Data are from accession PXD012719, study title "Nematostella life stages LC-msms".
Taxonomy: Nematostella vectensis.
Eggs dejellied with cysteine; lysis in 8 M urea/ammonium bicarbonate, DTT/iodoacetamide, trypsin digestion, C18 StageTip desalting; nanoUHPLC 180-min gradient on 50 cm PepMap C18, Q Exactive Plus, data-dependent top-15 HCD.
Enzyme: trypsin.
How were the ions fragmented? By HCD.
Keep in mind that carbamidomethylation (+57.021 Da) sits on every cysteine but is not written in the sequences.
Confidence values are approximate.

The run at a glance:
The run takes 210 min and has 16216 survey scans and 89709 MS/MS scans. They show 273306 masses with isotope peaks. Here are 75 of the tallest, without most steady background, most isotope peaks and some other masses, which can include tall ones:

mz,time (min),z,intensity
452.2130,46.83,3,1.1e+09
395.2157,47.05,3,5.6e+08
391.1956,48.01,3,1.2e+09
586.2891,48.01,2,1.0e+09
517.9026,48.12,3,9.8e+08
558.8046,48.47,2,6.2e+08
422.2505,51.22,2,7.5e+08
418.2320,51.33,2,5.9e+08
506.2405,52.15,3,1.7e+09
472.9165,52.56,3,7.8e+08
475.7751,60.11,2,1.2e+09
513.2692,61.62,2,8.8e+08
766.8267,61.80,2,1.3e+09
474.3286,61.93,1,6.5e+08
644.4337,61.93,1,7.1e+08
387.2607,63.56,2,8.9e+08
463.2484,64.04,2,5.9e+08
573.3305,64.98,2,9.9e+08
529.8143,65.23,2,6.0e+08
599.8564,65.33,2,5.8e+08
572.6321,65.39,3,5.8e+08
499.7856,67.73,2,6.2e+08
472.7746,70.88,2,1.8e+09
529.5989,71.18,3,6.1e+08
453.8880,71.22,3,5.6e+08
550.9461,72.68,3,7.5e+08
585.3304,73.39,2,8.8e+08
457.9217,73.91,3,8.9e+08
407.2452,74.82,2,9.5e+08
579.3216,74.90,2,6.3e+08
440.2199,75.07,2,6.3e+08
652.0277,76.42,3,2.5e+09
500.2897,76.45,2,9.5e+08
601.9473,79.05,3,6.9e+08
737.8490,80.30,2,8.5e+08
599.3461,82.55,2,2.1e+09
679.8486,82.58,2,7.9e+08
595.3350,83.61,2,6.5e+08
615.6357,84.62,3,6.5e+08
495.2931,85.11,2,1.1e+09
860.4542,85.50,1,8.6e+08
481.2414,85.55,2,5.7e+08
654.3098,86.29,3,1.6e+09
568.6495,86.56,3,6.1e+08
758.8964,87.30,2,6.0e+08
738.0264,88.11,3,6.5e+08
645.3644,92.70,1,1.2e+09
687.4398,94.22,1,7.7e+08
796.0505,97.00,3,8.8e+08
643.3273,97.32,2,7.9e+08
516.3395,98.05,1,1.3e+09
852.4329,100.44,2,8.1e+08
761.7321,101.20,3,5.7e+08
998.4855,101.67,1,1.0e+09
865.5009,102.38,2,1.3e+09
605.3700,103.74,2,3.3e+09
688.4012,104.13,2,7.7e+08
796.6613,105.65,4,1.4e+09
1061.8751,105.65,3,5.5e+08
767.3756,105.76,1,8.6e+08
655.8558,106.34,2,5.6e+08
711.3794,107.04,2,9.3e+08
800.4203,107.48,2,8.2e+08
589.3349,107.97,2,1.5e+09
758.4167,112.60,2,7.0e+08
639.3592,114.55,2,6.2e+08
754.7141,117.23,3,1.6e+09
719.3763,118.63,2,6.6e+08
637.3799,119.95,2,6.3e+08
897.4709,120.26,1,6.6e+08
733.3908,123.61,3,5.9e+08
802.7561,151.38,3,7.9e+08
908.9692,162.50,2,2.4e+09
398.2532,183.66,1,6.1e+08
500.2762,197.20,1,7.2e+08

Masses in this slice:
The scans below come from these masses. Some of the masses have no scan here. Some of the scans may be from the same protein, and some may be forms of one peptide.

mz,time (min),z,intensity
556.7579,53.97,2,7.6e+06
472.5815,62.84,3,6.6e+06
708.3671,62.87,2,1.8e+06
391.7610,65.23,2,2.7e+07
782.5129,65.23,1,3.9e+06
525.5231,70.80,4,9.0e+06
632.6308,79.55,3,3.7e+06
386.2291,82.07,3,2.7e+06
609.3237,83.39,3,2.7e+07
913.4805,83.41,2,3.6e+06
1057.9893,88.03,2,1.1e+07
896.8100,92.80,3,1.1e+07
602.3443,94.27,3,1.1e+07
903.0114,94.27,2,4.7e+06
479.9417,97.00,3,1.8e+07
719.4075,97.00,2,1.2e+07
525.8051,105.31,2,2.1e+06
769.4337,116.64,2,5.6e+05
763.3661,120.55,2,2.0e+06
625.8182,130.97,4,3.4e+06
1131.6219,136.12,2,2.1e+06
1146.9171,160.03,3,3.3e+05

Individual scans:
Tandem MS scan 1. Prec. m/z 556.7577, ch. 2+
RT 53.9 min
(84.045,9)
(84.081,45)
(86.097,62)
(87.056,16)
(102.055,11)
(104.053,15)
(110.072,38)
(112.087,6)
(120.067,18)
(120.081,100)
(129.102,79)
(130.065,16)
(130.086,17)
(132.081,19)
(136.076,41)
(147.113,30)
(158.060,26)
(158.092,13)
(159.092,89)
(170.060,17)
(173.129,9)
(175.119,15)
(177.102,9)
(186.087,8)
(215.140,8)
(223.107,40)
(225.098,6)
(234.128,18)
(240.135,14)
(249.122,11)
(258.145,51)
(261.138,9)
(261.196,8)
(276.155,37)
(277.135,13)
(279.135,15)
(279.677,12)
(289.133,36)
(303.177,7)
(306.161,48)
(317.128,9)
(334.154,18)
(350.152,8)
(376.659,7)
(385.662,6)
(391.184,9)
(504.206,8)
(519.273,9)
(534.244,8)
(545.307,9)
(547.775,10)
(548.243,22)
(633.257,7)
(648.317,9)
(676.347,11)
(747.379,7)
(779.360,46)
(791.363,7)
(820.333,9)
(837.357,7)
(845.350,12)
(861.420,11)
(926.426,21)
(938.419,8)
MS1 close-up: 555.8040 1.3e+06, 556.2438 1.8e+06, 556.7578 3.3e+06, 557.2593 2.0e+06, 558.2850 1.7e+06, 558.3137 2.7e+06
Best candidate: WFMEKDEK
Conf.: almost certain, 99%
Peak identities: {"E-H2O immonium": 84.045, "K-NH3 immonium": 84.081, "E immonium": 102.055, "M immonium": 104.053, "F immonium": 120.081, "y1-H2O": 129.102, "y1-NH3": 130.086, "y1": 147.113, "W immonium": 159.092, "y2-H2O": 258.145, "y2": 276.155, "a2": 306.161, "b2": 334.154, "y3": 391.184, "y4": 519.273, "precursor-NH3²⁺": 548.243, "y5": 648.317, "y6": 779.360, "b6-NH3": 820.333, "b6": 837.357, "y7": 926.426}

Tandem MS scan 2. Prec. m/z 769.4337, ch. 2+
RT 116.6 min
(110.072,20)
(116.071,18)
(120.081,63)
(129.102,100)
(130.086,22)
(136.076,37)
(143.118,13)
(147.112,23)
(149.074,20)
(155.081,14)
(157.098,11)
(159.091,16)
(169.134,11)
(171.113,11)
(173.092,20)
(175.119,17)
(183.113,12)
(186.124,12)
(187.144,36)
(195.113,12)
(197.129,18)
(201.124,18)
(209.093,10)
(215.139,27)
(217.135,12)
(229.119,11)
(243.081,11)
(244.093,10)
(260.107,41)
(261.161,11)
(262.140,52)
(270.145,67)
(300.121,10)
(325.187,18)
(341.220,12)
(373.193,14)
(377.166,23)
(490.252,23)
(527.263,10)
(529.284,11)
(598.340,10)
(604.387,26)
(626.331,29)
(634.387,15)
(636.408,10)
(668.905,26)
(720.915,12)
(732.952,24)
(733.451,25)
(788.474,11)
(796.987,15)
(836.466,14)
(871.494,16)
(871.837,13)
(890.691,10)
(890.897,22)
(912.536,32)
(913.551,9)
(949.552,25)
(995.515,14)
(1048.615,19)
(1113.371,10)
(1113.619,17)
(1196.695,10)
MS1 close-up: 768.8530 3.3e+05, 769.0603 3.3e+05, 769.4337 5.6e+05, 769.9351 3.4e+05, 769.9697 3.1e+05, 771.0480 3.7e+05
Best candidate: PPFGQVPLLVIDDK
Conf.: almost certain, 99%
Peak identities: {"F immonium": 120.081, "y1-H2O": 129.102, "y1-NH3": 130.086, "y1": 147.112, "b2": 195.113, "y2": 262.140, "int(QVP)": 325.187, "y3": 377.166, "y4": 490.252, "b5": 527.263, "a6": 598.340, "b6": 626.331, "y13²⁺": 720.915, "b8": 836.466, "y8": 912.536, "b9": 949.552, "b10": 1048.615, "y11": 1196.695}

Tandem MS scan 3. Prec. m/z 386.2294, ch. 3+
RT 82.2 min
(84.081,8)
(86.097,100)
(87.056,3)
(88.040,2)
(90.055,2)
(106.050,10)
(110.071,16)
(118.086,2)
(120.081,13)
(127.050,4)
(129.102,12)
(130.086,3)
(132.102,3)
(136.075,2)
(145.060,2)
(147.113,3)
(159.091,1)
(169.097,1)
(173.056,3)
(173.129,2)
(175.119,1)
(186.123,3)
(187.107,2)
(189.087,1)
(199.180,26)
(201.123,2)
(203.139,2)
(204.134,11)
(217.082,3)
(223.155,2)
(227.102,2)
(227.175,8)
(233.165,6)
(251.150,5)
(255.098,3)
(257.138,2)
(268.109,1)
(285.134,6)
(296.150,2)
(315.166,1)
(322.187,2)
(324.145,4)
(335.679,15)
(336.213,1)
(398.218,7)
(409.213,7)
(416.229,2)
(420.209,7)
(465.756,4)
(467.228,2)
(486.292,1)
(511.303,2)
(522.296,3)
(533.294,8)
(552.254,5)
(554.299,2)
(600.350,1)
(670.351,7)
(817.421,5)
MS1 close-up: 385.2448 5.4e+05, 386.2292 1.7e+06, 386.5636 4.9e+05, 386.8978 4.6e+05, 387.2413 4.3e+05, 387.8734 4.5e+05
Best candidate: LLLFHLSEGK
Conf.: almost certain, 99%
Peak identities: {"K-NH3 immonium": 84.081, "L/I immonium": 86.097, "H immonium": 110.071, "F immonium": 120.081, "y1-H2O": 129.102, "y1-NH3": 130.086, "y1": 147.113, "int(LS-CO)": 173.129, "y2-H2O": 186.123, "y2-NH3": 187.107, "int(SE-CO)": 189.087, "a2": 199.180, "int(LS)": 201.123, "y2": 204.134, "int(SE)": 217.082, "int(HL-CO)": 223.155, "b2": 227.175, "int(HL)": 251.150, "int(FH-CO)": 257.138, "int(FH)": 285.134, "y3-H2O": 315.166, "y6²⁺": 335.679, "int(LFH)": 398.218, "y7²⁺": 409.213, "y4": 420.209, "y8²⁺": 465.756, "int(HLSE)": 467.228, "int(LLFH)": 511.303, "y9²⁺": 522.296, "y5": 533.294, "y6": 670.351, "y7": 817.421}

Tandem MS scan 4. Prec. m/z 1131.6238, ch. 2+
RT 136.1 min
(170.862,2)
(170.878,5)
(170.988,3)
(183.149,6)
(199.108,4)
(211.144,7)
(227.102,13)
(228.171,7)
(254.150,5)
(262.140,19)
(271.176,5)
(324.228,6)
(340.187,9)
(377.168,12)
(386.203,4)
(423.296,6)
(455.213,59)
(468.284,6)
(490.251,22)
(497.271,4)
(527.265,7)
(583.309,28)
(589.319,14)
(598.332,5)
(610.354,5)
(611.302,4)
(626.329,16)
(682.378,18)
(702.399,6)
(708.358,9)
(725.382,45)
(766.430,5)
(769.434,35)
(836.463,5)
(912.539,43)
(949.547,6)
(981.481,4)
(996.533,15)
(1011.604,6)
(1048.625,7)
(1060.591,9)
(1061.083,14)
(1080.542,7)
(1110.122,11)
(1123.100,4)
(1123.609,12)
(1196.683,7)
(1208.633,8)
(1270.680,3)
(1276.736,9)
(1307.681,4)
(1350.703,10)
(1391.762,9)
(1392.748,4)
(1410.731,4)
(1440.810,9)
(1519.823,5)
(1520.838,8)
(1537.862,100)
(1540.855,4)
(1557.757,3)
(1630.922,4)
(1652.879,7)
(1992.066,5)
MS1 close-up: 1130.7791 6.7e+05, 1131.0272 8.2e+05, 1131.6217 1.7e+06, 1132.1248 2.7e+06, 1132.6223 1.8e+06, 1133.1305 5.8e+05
Against scan 2, this peptide measures about 724.38 Da heavier. The peaks in common include scan 2's y2, y3, y4, y8 and y11. Shifted by that mass: that scan's b6 to 1350.703 (b12 here).
Best candidate: [Carbamyl]-VKPELDPPFGQVPLLVIDDK
Conf.: highly likely, 85%
Peak identities: {"int(PL-CO)": 183.149, "int(PE-CO)": 199.108, "int(PL)": 211.144, "int(PE)": 227.102, "b2-NH3": 254.150, "y2": 262.140, "b2": 271.176, "int(PLL)": 324.228, "int(PEL)": 340.187, "y3": 377.168, "int(VPLL)": 423.296, "int(PELD)": 455.213, "int(KPEL)": 468.284, "y4": 490.251, "b4": 497.271, "int(PPFGQ)": 527.265, "y5": 589.319, "b5": 610.354, "int(PPFGQV)": 626.329, "y6": 702.399, "b6-NH3": 708.358, "b6": 725.382, "y14²⁺": 769.434, "y8": 912.539, "y18²⁺": 996.533, "y9": 1011.604, "y19²⁺": 1060.591, "precursor-NH3²⁺": 1123.100, "y11": 1196.683, "b12": 1350.703, "y13": 1440.810, "y14-NH3": 1520.838, "y14": 1537.862, "y15": 1652.879, "y18": 1992.066}

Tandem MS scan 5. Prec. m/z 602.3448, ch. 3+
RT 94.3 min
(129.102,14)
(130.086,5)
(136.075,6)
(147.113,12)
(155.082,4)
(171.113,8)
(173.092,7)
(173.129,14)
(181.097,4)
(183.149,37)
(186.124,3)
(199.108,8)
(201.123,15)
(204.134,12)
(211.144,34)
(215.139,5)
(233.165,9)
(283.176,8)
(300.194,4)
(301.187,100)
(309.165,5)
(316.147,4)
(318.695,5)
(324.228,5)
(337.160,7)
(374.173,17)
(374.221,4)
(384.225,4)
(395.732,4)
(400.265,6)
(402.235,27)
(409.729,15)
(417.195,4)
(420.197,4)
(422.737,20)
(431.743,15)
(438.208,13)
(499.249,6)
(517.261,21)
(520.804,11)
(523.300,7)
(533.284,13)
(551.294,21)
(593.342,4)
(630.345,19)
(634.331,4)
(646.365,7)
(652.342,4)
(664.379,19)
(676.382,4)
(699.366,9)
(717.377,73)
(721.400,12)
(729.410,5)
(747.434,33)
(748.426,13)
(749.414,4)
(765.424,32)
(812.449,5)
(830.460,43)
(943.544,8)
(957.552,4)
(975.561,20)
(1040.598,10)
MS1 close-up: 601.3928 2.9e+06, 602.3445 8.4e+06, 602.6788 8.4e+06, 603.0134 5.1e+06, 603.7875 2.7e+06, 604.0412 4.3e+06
Best candidate: AAGHTILTPLISLDTPGK
Conf.: almost certain, 99%
Peak identities: {"y1-H2O": 129.102, "y1-NH3": 130.086, "y1": 147.113, "int(PG)": 155.082, "int(TP-CO)": 171.113, "int(IS-CO)": 173.129, "int(TP-H2O)": 181.097, "int(PL-CO)": 183.149, "y2-H2O": 186.124, "int(TP)": 199.108, "int(IS)": 201.123, "y2": 204.134, "int(PL)": 211.144, "int(TI)": 215.139, "y3-H2O": 283.176, "y3": 301.187, "a4": 309.165, "int(PLI)": 324.228, "b4": 337.160, "y4-H2O": 384.225, "y4": 402.235, "int(SLDT)": 417.195, "b5-H2O": 420.197, "b9-H2O²⁺": 422.737, "b9²⁺": 431.743, "b5": 438.208, "y5-H2O": 499.249, "y5": 517.261, "y10²⁺": 520.804, "a6": 523.300, "b6-H2O": 533.284, "b6": 551.294, "y6": 630.345, "b7-H2O": 646.365, "b7": 664.379, "y7-H2O": 699.366, "y7": 717.377, "b8": 765.424, "y8-H2O": 812.449, "y8": 830.460, "y9": 943.544, "b10-H2O": 957.552, "b10": 975.561, "y10": 1040.598}

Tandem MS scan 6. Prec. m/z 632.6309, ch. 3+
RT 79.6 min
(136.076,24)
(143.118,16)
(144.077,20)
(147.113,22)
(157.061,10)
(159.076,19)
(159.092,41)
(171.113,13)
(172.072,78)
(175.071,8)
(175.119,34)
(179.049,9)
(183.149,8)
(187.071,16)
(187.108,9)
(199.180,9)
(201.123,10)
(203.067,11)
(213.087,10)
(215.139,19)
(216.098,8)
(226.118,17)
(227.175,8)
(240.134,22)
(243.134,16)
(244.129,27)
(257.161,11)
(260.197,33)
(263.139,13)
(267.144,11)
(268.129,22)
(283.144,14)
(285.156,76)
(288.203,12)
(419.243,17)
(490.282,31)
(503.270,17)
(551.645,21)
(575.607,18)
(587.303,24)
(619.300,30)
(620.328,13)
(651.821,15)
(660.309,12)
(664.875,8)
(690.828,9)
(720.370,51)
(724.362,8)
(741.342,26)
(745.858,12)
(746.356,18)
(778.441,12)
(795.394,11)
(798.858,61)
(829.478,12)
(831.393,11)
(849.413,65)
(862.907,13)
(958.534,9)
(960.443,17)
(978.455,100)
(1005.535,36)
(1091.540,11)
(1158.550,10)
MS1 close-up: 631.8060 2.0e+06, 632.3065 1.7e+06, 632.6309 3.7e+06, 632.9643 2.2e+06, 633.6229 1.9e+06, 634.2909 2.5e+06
Best candidate: SDNTESAWPLAHPDDLK
Conf.: highly likely, 90%
Peak identities: {"y1": 147.113, "W immonium": 159.092, "a2": 175.071, "b2": 203.067, "y2": 260.197, "int(PLAH)": 419.243, "y9²⁺": 503.270, "y5": 587.303, "y6": 724.362, "y7": 795.394, "y9": 1005.535}

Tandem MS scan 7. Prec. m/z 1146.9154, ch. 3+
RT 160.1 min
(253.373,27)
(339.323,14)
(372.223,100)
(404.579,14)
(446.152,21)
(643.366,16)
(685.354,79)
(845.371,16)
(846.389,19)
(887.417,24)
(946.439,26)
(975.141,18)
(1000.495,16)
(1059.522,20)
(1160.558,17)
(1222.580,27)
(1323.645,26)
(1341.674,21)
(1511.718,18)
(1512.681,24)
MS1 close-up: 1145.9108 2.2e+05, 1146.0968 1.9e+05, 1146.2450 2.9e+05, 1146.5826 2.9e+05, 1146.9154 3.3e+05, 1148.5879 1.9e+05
Best candidate: ITDNDIQSLVLEIVGTNVSTTYITCPSEPQK via the M+3 peak
Conf.: highly likely, 85%
Peak identities: {"y3": 372.223, "int(TDND)": 446.152, "y6": 685.354, "y7": 845.371, "b8": 887.417, "y8": 946.439, "b9": 1000.495, "y9": 1059.522, "y21-NH3²⁺": 1160.558, "y10": 1222.580, "y11": 1323.645, "b12": 1341.674, "y13": 1511.718}

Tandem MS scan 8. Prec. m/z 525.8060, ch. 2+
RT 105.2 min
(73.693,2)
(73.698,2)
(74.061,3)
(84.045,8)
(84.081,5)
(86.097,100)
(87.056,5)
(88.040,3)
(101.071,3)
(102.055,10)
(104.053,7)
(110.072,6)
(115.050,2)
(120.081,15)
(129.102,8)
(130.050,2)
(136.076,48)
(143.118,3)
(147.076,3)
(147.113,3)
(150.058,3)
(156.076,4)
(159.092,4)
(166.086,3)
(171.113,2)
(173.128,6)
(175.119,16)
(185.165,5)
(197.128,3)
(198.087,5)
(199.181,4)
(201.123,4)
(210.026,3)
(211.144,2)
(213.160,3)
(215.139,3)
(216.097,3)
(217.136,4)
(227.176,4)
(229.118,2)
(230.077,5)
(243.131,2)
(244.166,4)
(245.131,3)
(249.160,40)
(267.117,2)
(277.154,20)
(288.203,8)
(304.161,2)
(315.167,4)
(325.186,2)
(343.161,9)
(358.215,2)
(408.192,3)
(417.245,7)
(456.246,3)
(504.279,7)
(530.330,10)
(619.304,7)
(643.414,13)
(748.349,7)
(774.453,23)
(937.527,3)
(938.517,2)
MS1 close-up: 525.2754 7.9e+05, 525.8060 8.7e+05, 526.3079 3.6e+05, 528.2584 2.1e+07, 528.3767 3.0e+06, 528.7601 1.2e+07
Best candidate: LYMLLLER
Conf.: almost certain, 99%
Peak identities: {"E-H2O immonium": 84.045, "L/I immonium": 86.097, "E immonium": 102.055, "M immonium": 104.053, "Y immonium": 136.076, "y1": 175.119, "int(LL-CO)": 199.181, "int(ML-CO)": 217.136, "int(LL)": 227.176, "int(ML)": 245.131, "a2": 249.160, "b2": 277.154, "y2": 304.161, "int(MLL)": 358.215, "b3": 408.192, "y3": 417.245, "y4": 530.330, "y5": 643.414, "y6": 774.453}

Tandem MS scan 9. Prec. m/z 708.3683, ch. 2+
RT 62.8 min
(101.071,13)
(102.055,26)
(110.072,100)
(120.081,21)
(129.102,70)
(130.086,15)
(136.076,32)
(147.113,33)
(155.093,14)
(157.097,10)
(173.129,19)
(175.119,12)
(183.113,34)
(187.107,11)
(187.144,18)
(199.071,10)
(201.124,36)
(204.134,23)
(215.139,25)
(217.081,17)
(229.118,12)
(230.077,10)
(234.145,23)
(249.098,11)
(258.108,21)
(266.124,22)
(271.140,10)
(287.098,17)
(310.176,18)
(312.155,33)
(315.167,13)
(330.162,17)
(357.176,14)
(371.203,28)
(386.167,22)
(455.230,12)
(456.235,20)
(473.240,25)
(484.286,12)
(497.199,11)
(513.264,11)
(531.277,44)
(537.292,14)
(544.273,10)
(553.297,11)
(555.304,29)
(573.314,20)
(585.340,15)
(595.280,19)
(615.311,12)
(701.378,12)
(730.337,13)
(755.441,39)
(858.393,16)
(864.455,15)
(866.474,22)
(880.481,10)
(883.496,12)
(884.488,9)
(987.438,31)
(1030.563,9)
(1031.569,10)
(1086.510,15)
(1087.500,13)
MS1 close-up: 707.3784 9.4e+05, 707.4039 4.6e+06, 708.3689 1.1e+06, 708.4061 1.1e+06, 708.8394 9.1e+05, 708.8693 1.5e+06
Best candidate: VGNDFQGLTLHSK
Conf.: almost certain, 99%
Peak identities: {"Q immonium": 101.071, "H immonium": 110.072, "F immonium": 120.081, "a2": 129.102, "y1-NH3": 130.086, "y1": 147.113, "b2": 157.097, "y2": 234.145, "b3": 271.140, "int(GND)": 287.098, "y3": 371.203, "b4": 386.167, "y4": 484.286, "y5": 585.340, "y7": 755.441, "y8-NH3": 866.474, "y8": 883.496, "y9": 1030.563, "y9 isotope": 1031.569}

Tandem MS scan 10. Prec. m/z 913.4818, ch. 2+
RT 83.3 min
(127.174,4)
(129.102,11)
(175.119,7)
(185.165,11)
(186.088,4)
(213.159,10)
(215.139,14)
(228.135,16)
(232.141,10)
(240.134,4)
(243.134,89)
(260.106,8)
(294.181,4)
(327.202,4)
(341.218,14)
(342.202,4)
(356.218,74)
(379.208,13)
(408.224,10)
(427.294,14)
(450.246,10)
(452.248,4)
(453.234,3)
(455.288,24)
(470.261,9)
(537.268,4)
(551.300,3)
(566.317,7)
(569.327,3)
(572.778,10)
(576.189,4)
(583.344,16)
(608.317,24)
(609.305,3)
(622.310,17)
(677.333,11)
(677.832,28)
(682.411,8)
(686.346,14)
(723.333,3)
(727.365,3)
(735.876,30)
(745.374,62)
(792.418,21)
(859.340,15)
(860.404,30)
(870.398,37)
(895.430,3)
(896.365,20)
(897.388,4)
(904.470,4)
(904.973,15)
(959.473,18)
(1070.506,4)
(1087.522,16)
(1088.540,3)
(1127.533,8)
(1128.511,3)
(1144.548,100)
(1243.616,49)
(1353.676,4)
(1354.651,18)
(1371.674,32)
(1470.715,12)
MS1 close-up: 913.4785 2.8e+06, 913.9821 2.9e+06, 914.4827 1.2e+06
Best candidate: LELVQVGQVDHGTAFGR
Conf.: almost certain, 99%
Peak identities: {"y1": 175.119, "int(LV-CO)": 185.165, "int(GQ)": 186.088, "int(LV)": 213.159, "a2": 215.139, "int(VQ)": 228.135, "y2": 232.141, "b2": 243.134, "int(VQV)": 327.202, "int(LVQ)": 341.218, "int(ELV)": 342.202, "b3": 356.218, "y3": 379.208, "a4": 427.294, "y4": 450.246, "b4": 455.288, "int(ELVQ)": 470.261, "y5": 551.300, "b5-NH3": 566.317, "y11²⁺": 572.778, "b5": 583.344, "y6": 608.317, "y12²⁺": 622.310, "y13-H2O²⁺": 677.333, "y13-NH3²⁺": 677.832, "b6": 682.411, "y13²⁺": 686.346, "y7-H2O": 727.365, "y14²⁺": 735.876, "y7": 745.374, "y15²⁺": 792.418, "y8": 860.404, "precursor-H2O²⁺": 904.470, "precursor-NH3²⁺": 904.973, "y9": 959.473, "y10-NH3": 1070.506, "y10": 1087.522, "y11-NH3": 1127.533, "y11": 1144.548, "y12": 1243.616, "y13-H2O": 1353.676, "y13-NH3": 1354.651, "y13": 1371.674}

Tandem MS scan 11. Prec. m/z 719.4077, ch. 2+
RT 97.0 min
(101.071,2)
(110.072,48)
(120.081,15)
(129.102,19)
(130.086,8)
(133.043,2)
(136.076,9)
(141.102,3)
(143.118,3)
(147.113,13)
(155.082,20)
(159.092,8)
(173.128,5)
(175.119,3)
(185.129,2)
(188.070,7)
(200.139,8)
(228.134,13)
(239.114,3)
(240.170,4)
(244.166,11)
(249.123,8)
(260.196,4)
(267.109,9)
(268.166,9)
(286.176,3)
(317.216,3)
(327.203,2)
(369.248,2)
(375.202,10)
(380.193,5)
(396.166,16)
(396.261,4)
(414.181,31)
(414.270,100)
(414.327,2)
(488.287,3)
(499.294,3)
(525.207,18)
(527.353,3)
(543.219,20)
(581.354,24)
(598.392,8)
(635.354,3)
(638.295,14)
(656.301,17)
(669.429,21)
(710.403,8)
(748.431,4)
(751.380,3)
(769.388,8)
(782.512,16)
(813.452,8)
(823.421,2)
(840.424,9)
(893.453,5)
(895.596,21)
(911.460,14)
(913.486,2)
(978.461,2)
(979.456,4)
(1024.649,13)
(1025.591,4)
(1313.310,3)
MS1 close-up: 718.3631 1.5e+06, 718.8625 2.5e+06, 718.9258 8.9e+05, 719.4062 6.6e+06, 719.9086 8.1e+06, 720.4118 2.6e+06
Best candidate: EFHELIAAIPGIK
Conf.: almost certain, 99%
Peak identities: {"H immonium": 110.072, "F immonium": 120.081, "y1-H2O": 129.102, "y1-NH3": 130.086, "y1": 147.113, "int(PG)": 155.082, "int(IA)": 185.129, "int(HE-CO)": 239.114, "a2": 249.123, "y2": 260.196, "int(HE)": 267.109, "int(IPG)": 268.166, "y3": 317.216, "int(LIAA)": 369.248, "int(HEL)": 380.193, "b3-H2O": 396.166, "y4-H2O": 396.261, "b3": 414.181, "y4": 414.270, "b4-H2O": 525.207, "y5": 527.353, "b4": 543.219, "y11²⁺": 581.354, "y6": 598.392, "b5-H2O": 638.295, "b5": 656.301, "y7": 669.429, "precursor-H2O²⁺": 710.403, "b6-H2O": 751.380, "b6": 769.388, "y8": 782.512, "b7": 840.424, "b8-H2O": 893.453, "y9": 895.596, "b8": 911.460}

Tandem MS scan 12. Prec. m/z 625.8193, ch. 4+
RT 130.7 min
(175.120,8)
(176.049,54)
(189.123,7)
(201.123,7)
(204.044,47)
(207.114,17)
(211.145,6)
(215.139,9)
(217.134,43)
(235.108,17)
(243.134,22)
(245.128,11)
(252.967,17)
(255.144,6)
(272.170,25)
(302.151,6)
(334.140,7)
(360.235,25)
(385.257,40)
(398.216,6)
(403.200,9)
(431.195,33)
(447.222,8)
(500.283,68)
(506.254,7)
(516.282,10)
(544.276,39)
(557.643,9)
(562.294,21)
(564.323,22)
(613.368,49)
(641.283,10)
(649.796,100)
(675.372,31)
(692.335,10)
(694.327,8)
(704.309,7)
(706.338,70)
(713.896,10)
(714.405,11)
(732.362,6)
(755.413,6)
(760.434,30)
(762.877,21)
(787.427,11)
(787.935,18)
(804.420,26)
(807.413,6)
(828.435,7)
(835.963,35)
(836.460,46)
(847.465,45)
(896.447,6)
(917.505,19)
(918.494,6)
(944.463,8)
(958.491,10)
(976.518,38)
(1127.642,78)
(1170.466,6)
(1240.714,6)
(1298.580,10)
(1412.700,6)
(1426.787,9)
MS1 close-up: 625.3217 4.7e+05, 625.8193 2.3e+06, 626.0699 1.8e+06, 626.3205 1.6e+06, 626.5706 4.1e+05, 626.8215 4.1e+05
Best candidate: KMEPAHGFIDGDLIESFLDLPR
Conf.: almost certain, 99%
Peak identities: {"y1": 175.120, "int(LP)": 211.145, "int(IE-CO)": 215.139, "b4-NH3²⁺": 235.108, "int(IE)": 243.134, "y2-NH3": 255.144, "y2": 272.170, "y3": 385.257, "y4": 500.283, "b9²⁺": 506.254, "y5": 613.368, "b12-NH3²⁺": 641.283, "b12²⁺": 649.796, "b6": 694.327, "b13²⁺": 706.338, "y6": 760.434, "b14²⁺": 762.877, "y7": 847.465, "b17²⁺": 944.463, "y8-H2O": 958.491, "y8": 976.518, "b12": 1298.580}

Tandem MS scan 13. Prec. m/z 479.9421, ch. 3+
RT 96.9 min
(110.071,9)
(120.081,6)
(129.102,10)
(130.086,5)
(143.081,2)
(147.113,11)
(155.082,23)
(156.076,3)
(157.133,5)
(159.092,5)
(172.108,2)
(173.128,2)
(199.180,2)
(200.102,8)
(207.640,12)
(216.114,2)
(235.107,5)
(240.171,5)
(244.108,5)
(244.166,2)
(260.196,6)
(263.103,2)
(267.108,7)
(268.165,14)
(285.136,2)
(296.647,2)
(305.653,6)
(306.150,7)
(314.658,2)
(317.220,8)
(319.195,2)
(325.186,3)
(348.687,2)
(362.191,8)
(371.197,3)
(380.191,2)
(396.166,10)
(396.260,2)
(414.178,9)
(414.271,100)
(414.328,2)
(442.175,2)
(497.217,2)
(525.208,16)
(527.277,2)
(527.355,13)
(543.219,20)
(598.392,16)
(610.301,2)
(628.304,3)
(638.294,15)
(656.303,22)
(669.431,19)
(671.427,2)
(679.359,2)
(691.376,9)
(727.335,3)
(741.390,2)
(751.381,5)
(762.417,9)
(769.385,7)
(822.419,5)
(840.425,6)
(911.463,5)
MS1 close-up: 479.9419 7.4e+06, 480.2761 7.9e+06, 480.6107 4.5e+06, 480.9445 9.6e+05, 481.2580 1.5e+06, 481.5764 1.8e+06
The same neutral mass as scan 11, in a different charge state and at about the same time. The peaks in common include that scan's b8, y1, y2, y3, y4, y5, y6 and y7.
Best candidate: EFHELIAAIPGIK
Conf.: almost certain, 99%
Peak identities: {"H immonium": 110.071, "F immonium": 120.081, "y1-H2O": 129.102, "y1-NH3": 130.086, "int(AA)": 143.081, "y1": 147.113, "int(PG)": 155.082, "y4²⁺": 207.640, "y2": 260.196, "int(HE)": 267.108, "int(IPG)": 268.165, "int(FH)": 285.136, "y3": 317.220, "int(HEL)": 380.191, "b3-H2O": 396.166, "y4-H2O": 396.260, "b3": 414.178, "y4": 414.271, "b4-H2O": 525.208, "y5": 527.355, "b4": 543.219, "y6": 598.392, "a5": 628.304, "b5-H2O": 638.294, "b5": 656.303, "y7": 669.431, "a6": 741.390, "b6-H2O": 751.381, "b6": 769.385, "b7-H2O": 822.419, "b7": 840.425, "b8": 911.463}

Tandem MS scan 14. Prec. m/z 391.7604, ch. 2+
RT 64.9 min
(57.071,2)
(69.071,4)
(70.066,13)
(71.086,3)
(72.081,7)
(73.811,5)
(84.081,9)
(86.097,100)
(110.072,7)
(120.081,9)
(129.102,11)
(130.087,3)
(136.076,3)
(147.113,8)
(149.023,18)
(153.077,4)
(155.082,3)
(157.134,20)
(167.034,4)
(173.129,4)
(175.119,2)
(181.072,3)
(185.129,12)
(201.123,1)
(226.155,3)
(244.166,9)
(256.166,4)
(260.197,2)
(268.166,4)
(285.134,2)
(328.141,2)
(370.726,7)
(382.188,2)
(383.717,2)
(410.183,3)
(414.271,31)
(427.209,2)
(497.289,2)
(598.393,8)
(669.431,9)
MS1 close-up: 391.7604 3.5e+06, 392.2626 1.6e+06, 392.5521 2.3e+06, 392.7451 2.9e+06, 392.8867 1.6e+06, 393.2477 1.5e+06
Compared with scan 11, this peptide measures about 655.29 Da lighter. The peaks in common include that scan's y1, y2, y4, y6 and y7. Moved by the same mass: that scan's b7 to 185.129 (b2 here), b8 to 256.166 (b3 here).
Best candidate: IAAIPGIK
Conf.: almost certain, 99%
Peak identities: {"P immonium": 70.066, "K-NH3 immonium": 84.081, "L/I immonium": 86.097, "y1-H2O": 129.102, "y1-NH3": 130.087, "y1": 147.113, "int(PG)": 155.082, "a2": 157.134, "b2": 185.129, "b3": 256.166, "y2": 260.197, "int(IPG)": 268.166, "y4": 414.271, "y6": 598.393, "y7": 669.431}

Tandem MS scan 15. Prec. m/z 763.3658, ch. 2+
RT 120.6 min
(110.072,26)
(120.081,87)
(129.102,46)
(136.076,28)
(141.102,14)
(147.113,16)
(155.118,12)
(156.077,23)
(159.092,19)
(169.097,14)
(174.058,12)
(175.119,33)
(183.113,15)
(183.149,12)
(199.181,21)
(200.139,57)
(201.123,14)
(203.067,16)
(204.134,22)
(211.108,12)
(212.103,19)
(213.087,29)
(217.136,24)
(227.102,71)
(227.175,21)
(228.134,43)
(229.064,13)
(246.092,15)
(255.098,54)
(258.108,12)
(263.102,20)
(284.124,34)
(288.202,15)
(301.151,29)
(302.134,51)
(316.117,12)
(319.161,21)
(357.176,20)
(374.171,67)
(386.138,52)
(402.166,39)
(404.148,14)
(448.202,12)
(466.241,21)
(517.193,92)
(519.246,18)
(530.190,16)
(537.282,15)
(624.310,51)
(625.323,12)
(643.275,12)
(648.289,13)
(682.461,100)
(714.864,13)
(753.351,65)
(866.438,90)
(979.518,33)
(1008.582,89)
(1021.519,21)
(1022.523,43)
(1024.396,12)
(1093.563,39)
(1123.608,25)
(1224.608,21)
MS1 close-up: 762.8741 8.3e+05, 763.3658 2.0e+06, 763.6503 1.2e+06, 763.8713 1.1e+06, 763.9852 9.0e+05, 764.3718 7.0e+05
Best candidate: SDVMNLLESAGFSR
Conf.: highly likely, 90%
Peak identities: {"F immonium": 120.081, "y1": 175.119, "b2": 203.067, "b3-H2O": 284.124, "b3": 302.134, "y4": 466.241, "b5-NH3": 530.190, "y5": 537.282, "y6": 624.310, "b6-NH3": 643.275, "y7": 753.351, "y8": 866.438, "y9": 979.518, "y10": 1093.563, "y11": 1224.608}

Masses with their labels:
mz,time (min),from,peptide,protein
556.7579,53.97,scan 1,WFMEKDEK,Glutathione transferase (A7SCI4)
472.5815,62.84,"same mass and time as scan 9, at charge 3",VGNDFQGLTLHSK,VOC domain-containing protein (A7RM33)
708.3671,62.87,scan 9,VGNDFQGLTLHSK,VOC domain-containing protein (A7RM33)
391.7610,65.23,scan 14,IAAIPGIK,Glutathione transferase (A7SCI4)
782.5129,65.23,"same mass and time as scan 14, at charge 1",IAAIPGIK,Glutathione transferase (A7SCI4)
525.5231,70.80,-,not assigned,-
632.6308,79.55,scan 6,SDNTESAWPLAHPDDLK,OCIA domain-containing protein (A7RN54)
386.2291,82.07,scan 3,LLLFHLSEGK,DNA damage-binding protein 1 (A7S0J1)
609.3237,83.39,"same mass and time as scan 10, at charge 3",LELVQVGQVDHGTAFGR,VOC domain-containing protein (A7RM33)
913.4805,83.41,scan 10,LELVQVGQVDHGTAFGR,VOC domain-containing protein (A7RM33)
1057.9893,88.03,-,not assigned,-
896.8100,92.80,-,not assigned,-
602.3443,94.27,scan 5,AAGHTILTPLISLDTPGK,VOC domain-containing protein (A7RM33)
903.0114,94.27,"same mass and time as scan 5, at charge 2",AAGHTILTPLISLDTPGK,VOC domain-containing protein (A7RM33)
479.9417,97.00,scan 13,EFHELIAAIPGIK,Glutathione transferase (A7SCI4)
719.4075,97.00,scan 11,EFHELIAAIPGIK,Glutathione transferase (A7SCI4)
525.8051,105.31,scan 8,LYMLLLER,DNA damage-binding protein 1 (A7S0J1)
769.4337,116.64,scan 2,PPFGQVPLLVIDDK,Glutathione transferase (A7SCI4)
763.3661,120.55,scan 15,SDVMNLLESAGFSR,Structural maintenance of chromosomes protein 3 (A7SQ80)
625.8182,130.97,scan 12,KMEPAHGFIDGDLIESFLDLPR,DNA damage-binding protein 1 (A7S0J1)
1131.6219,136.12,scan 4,[Carbamyl]-VKPELDPPFGQVPLLVIDDK,Glutathione transferase (A7SCI4)
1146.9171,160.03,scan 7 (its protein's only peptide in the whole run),ITDNDIQSLVLEIVGTNVSTTYITCPSEPQK via the M+3 peak,CFA20 domain-containing protein (A7SJZ7) (rests on one peptide)

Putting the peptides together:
- Scans 1, 2, 4, 11, 13 and 14: 5 peptides of Glutathione transferase (NEMVEDRAFT_v1g113255, A7SCI4). These scans cover residues 43-62, 109-116 and 182-194 of its 205 residues.
- Scans 3, 8 and 12: 3 peptides of DNA damage-binding protein 1 (NEMVEDRAFT_v1g241997, A7S0J1). These scans cover residues 279-286, 861-870 and 1099-1120 of its 1157 residues.
- Scans 5, 9 and 10: 3 peptides of VOC domain-containing protein (NEMVEDRAFT_v1g179620, A7RM33). These scans cover residues 82-94, 181-197 and 216-233 of its 294 residues.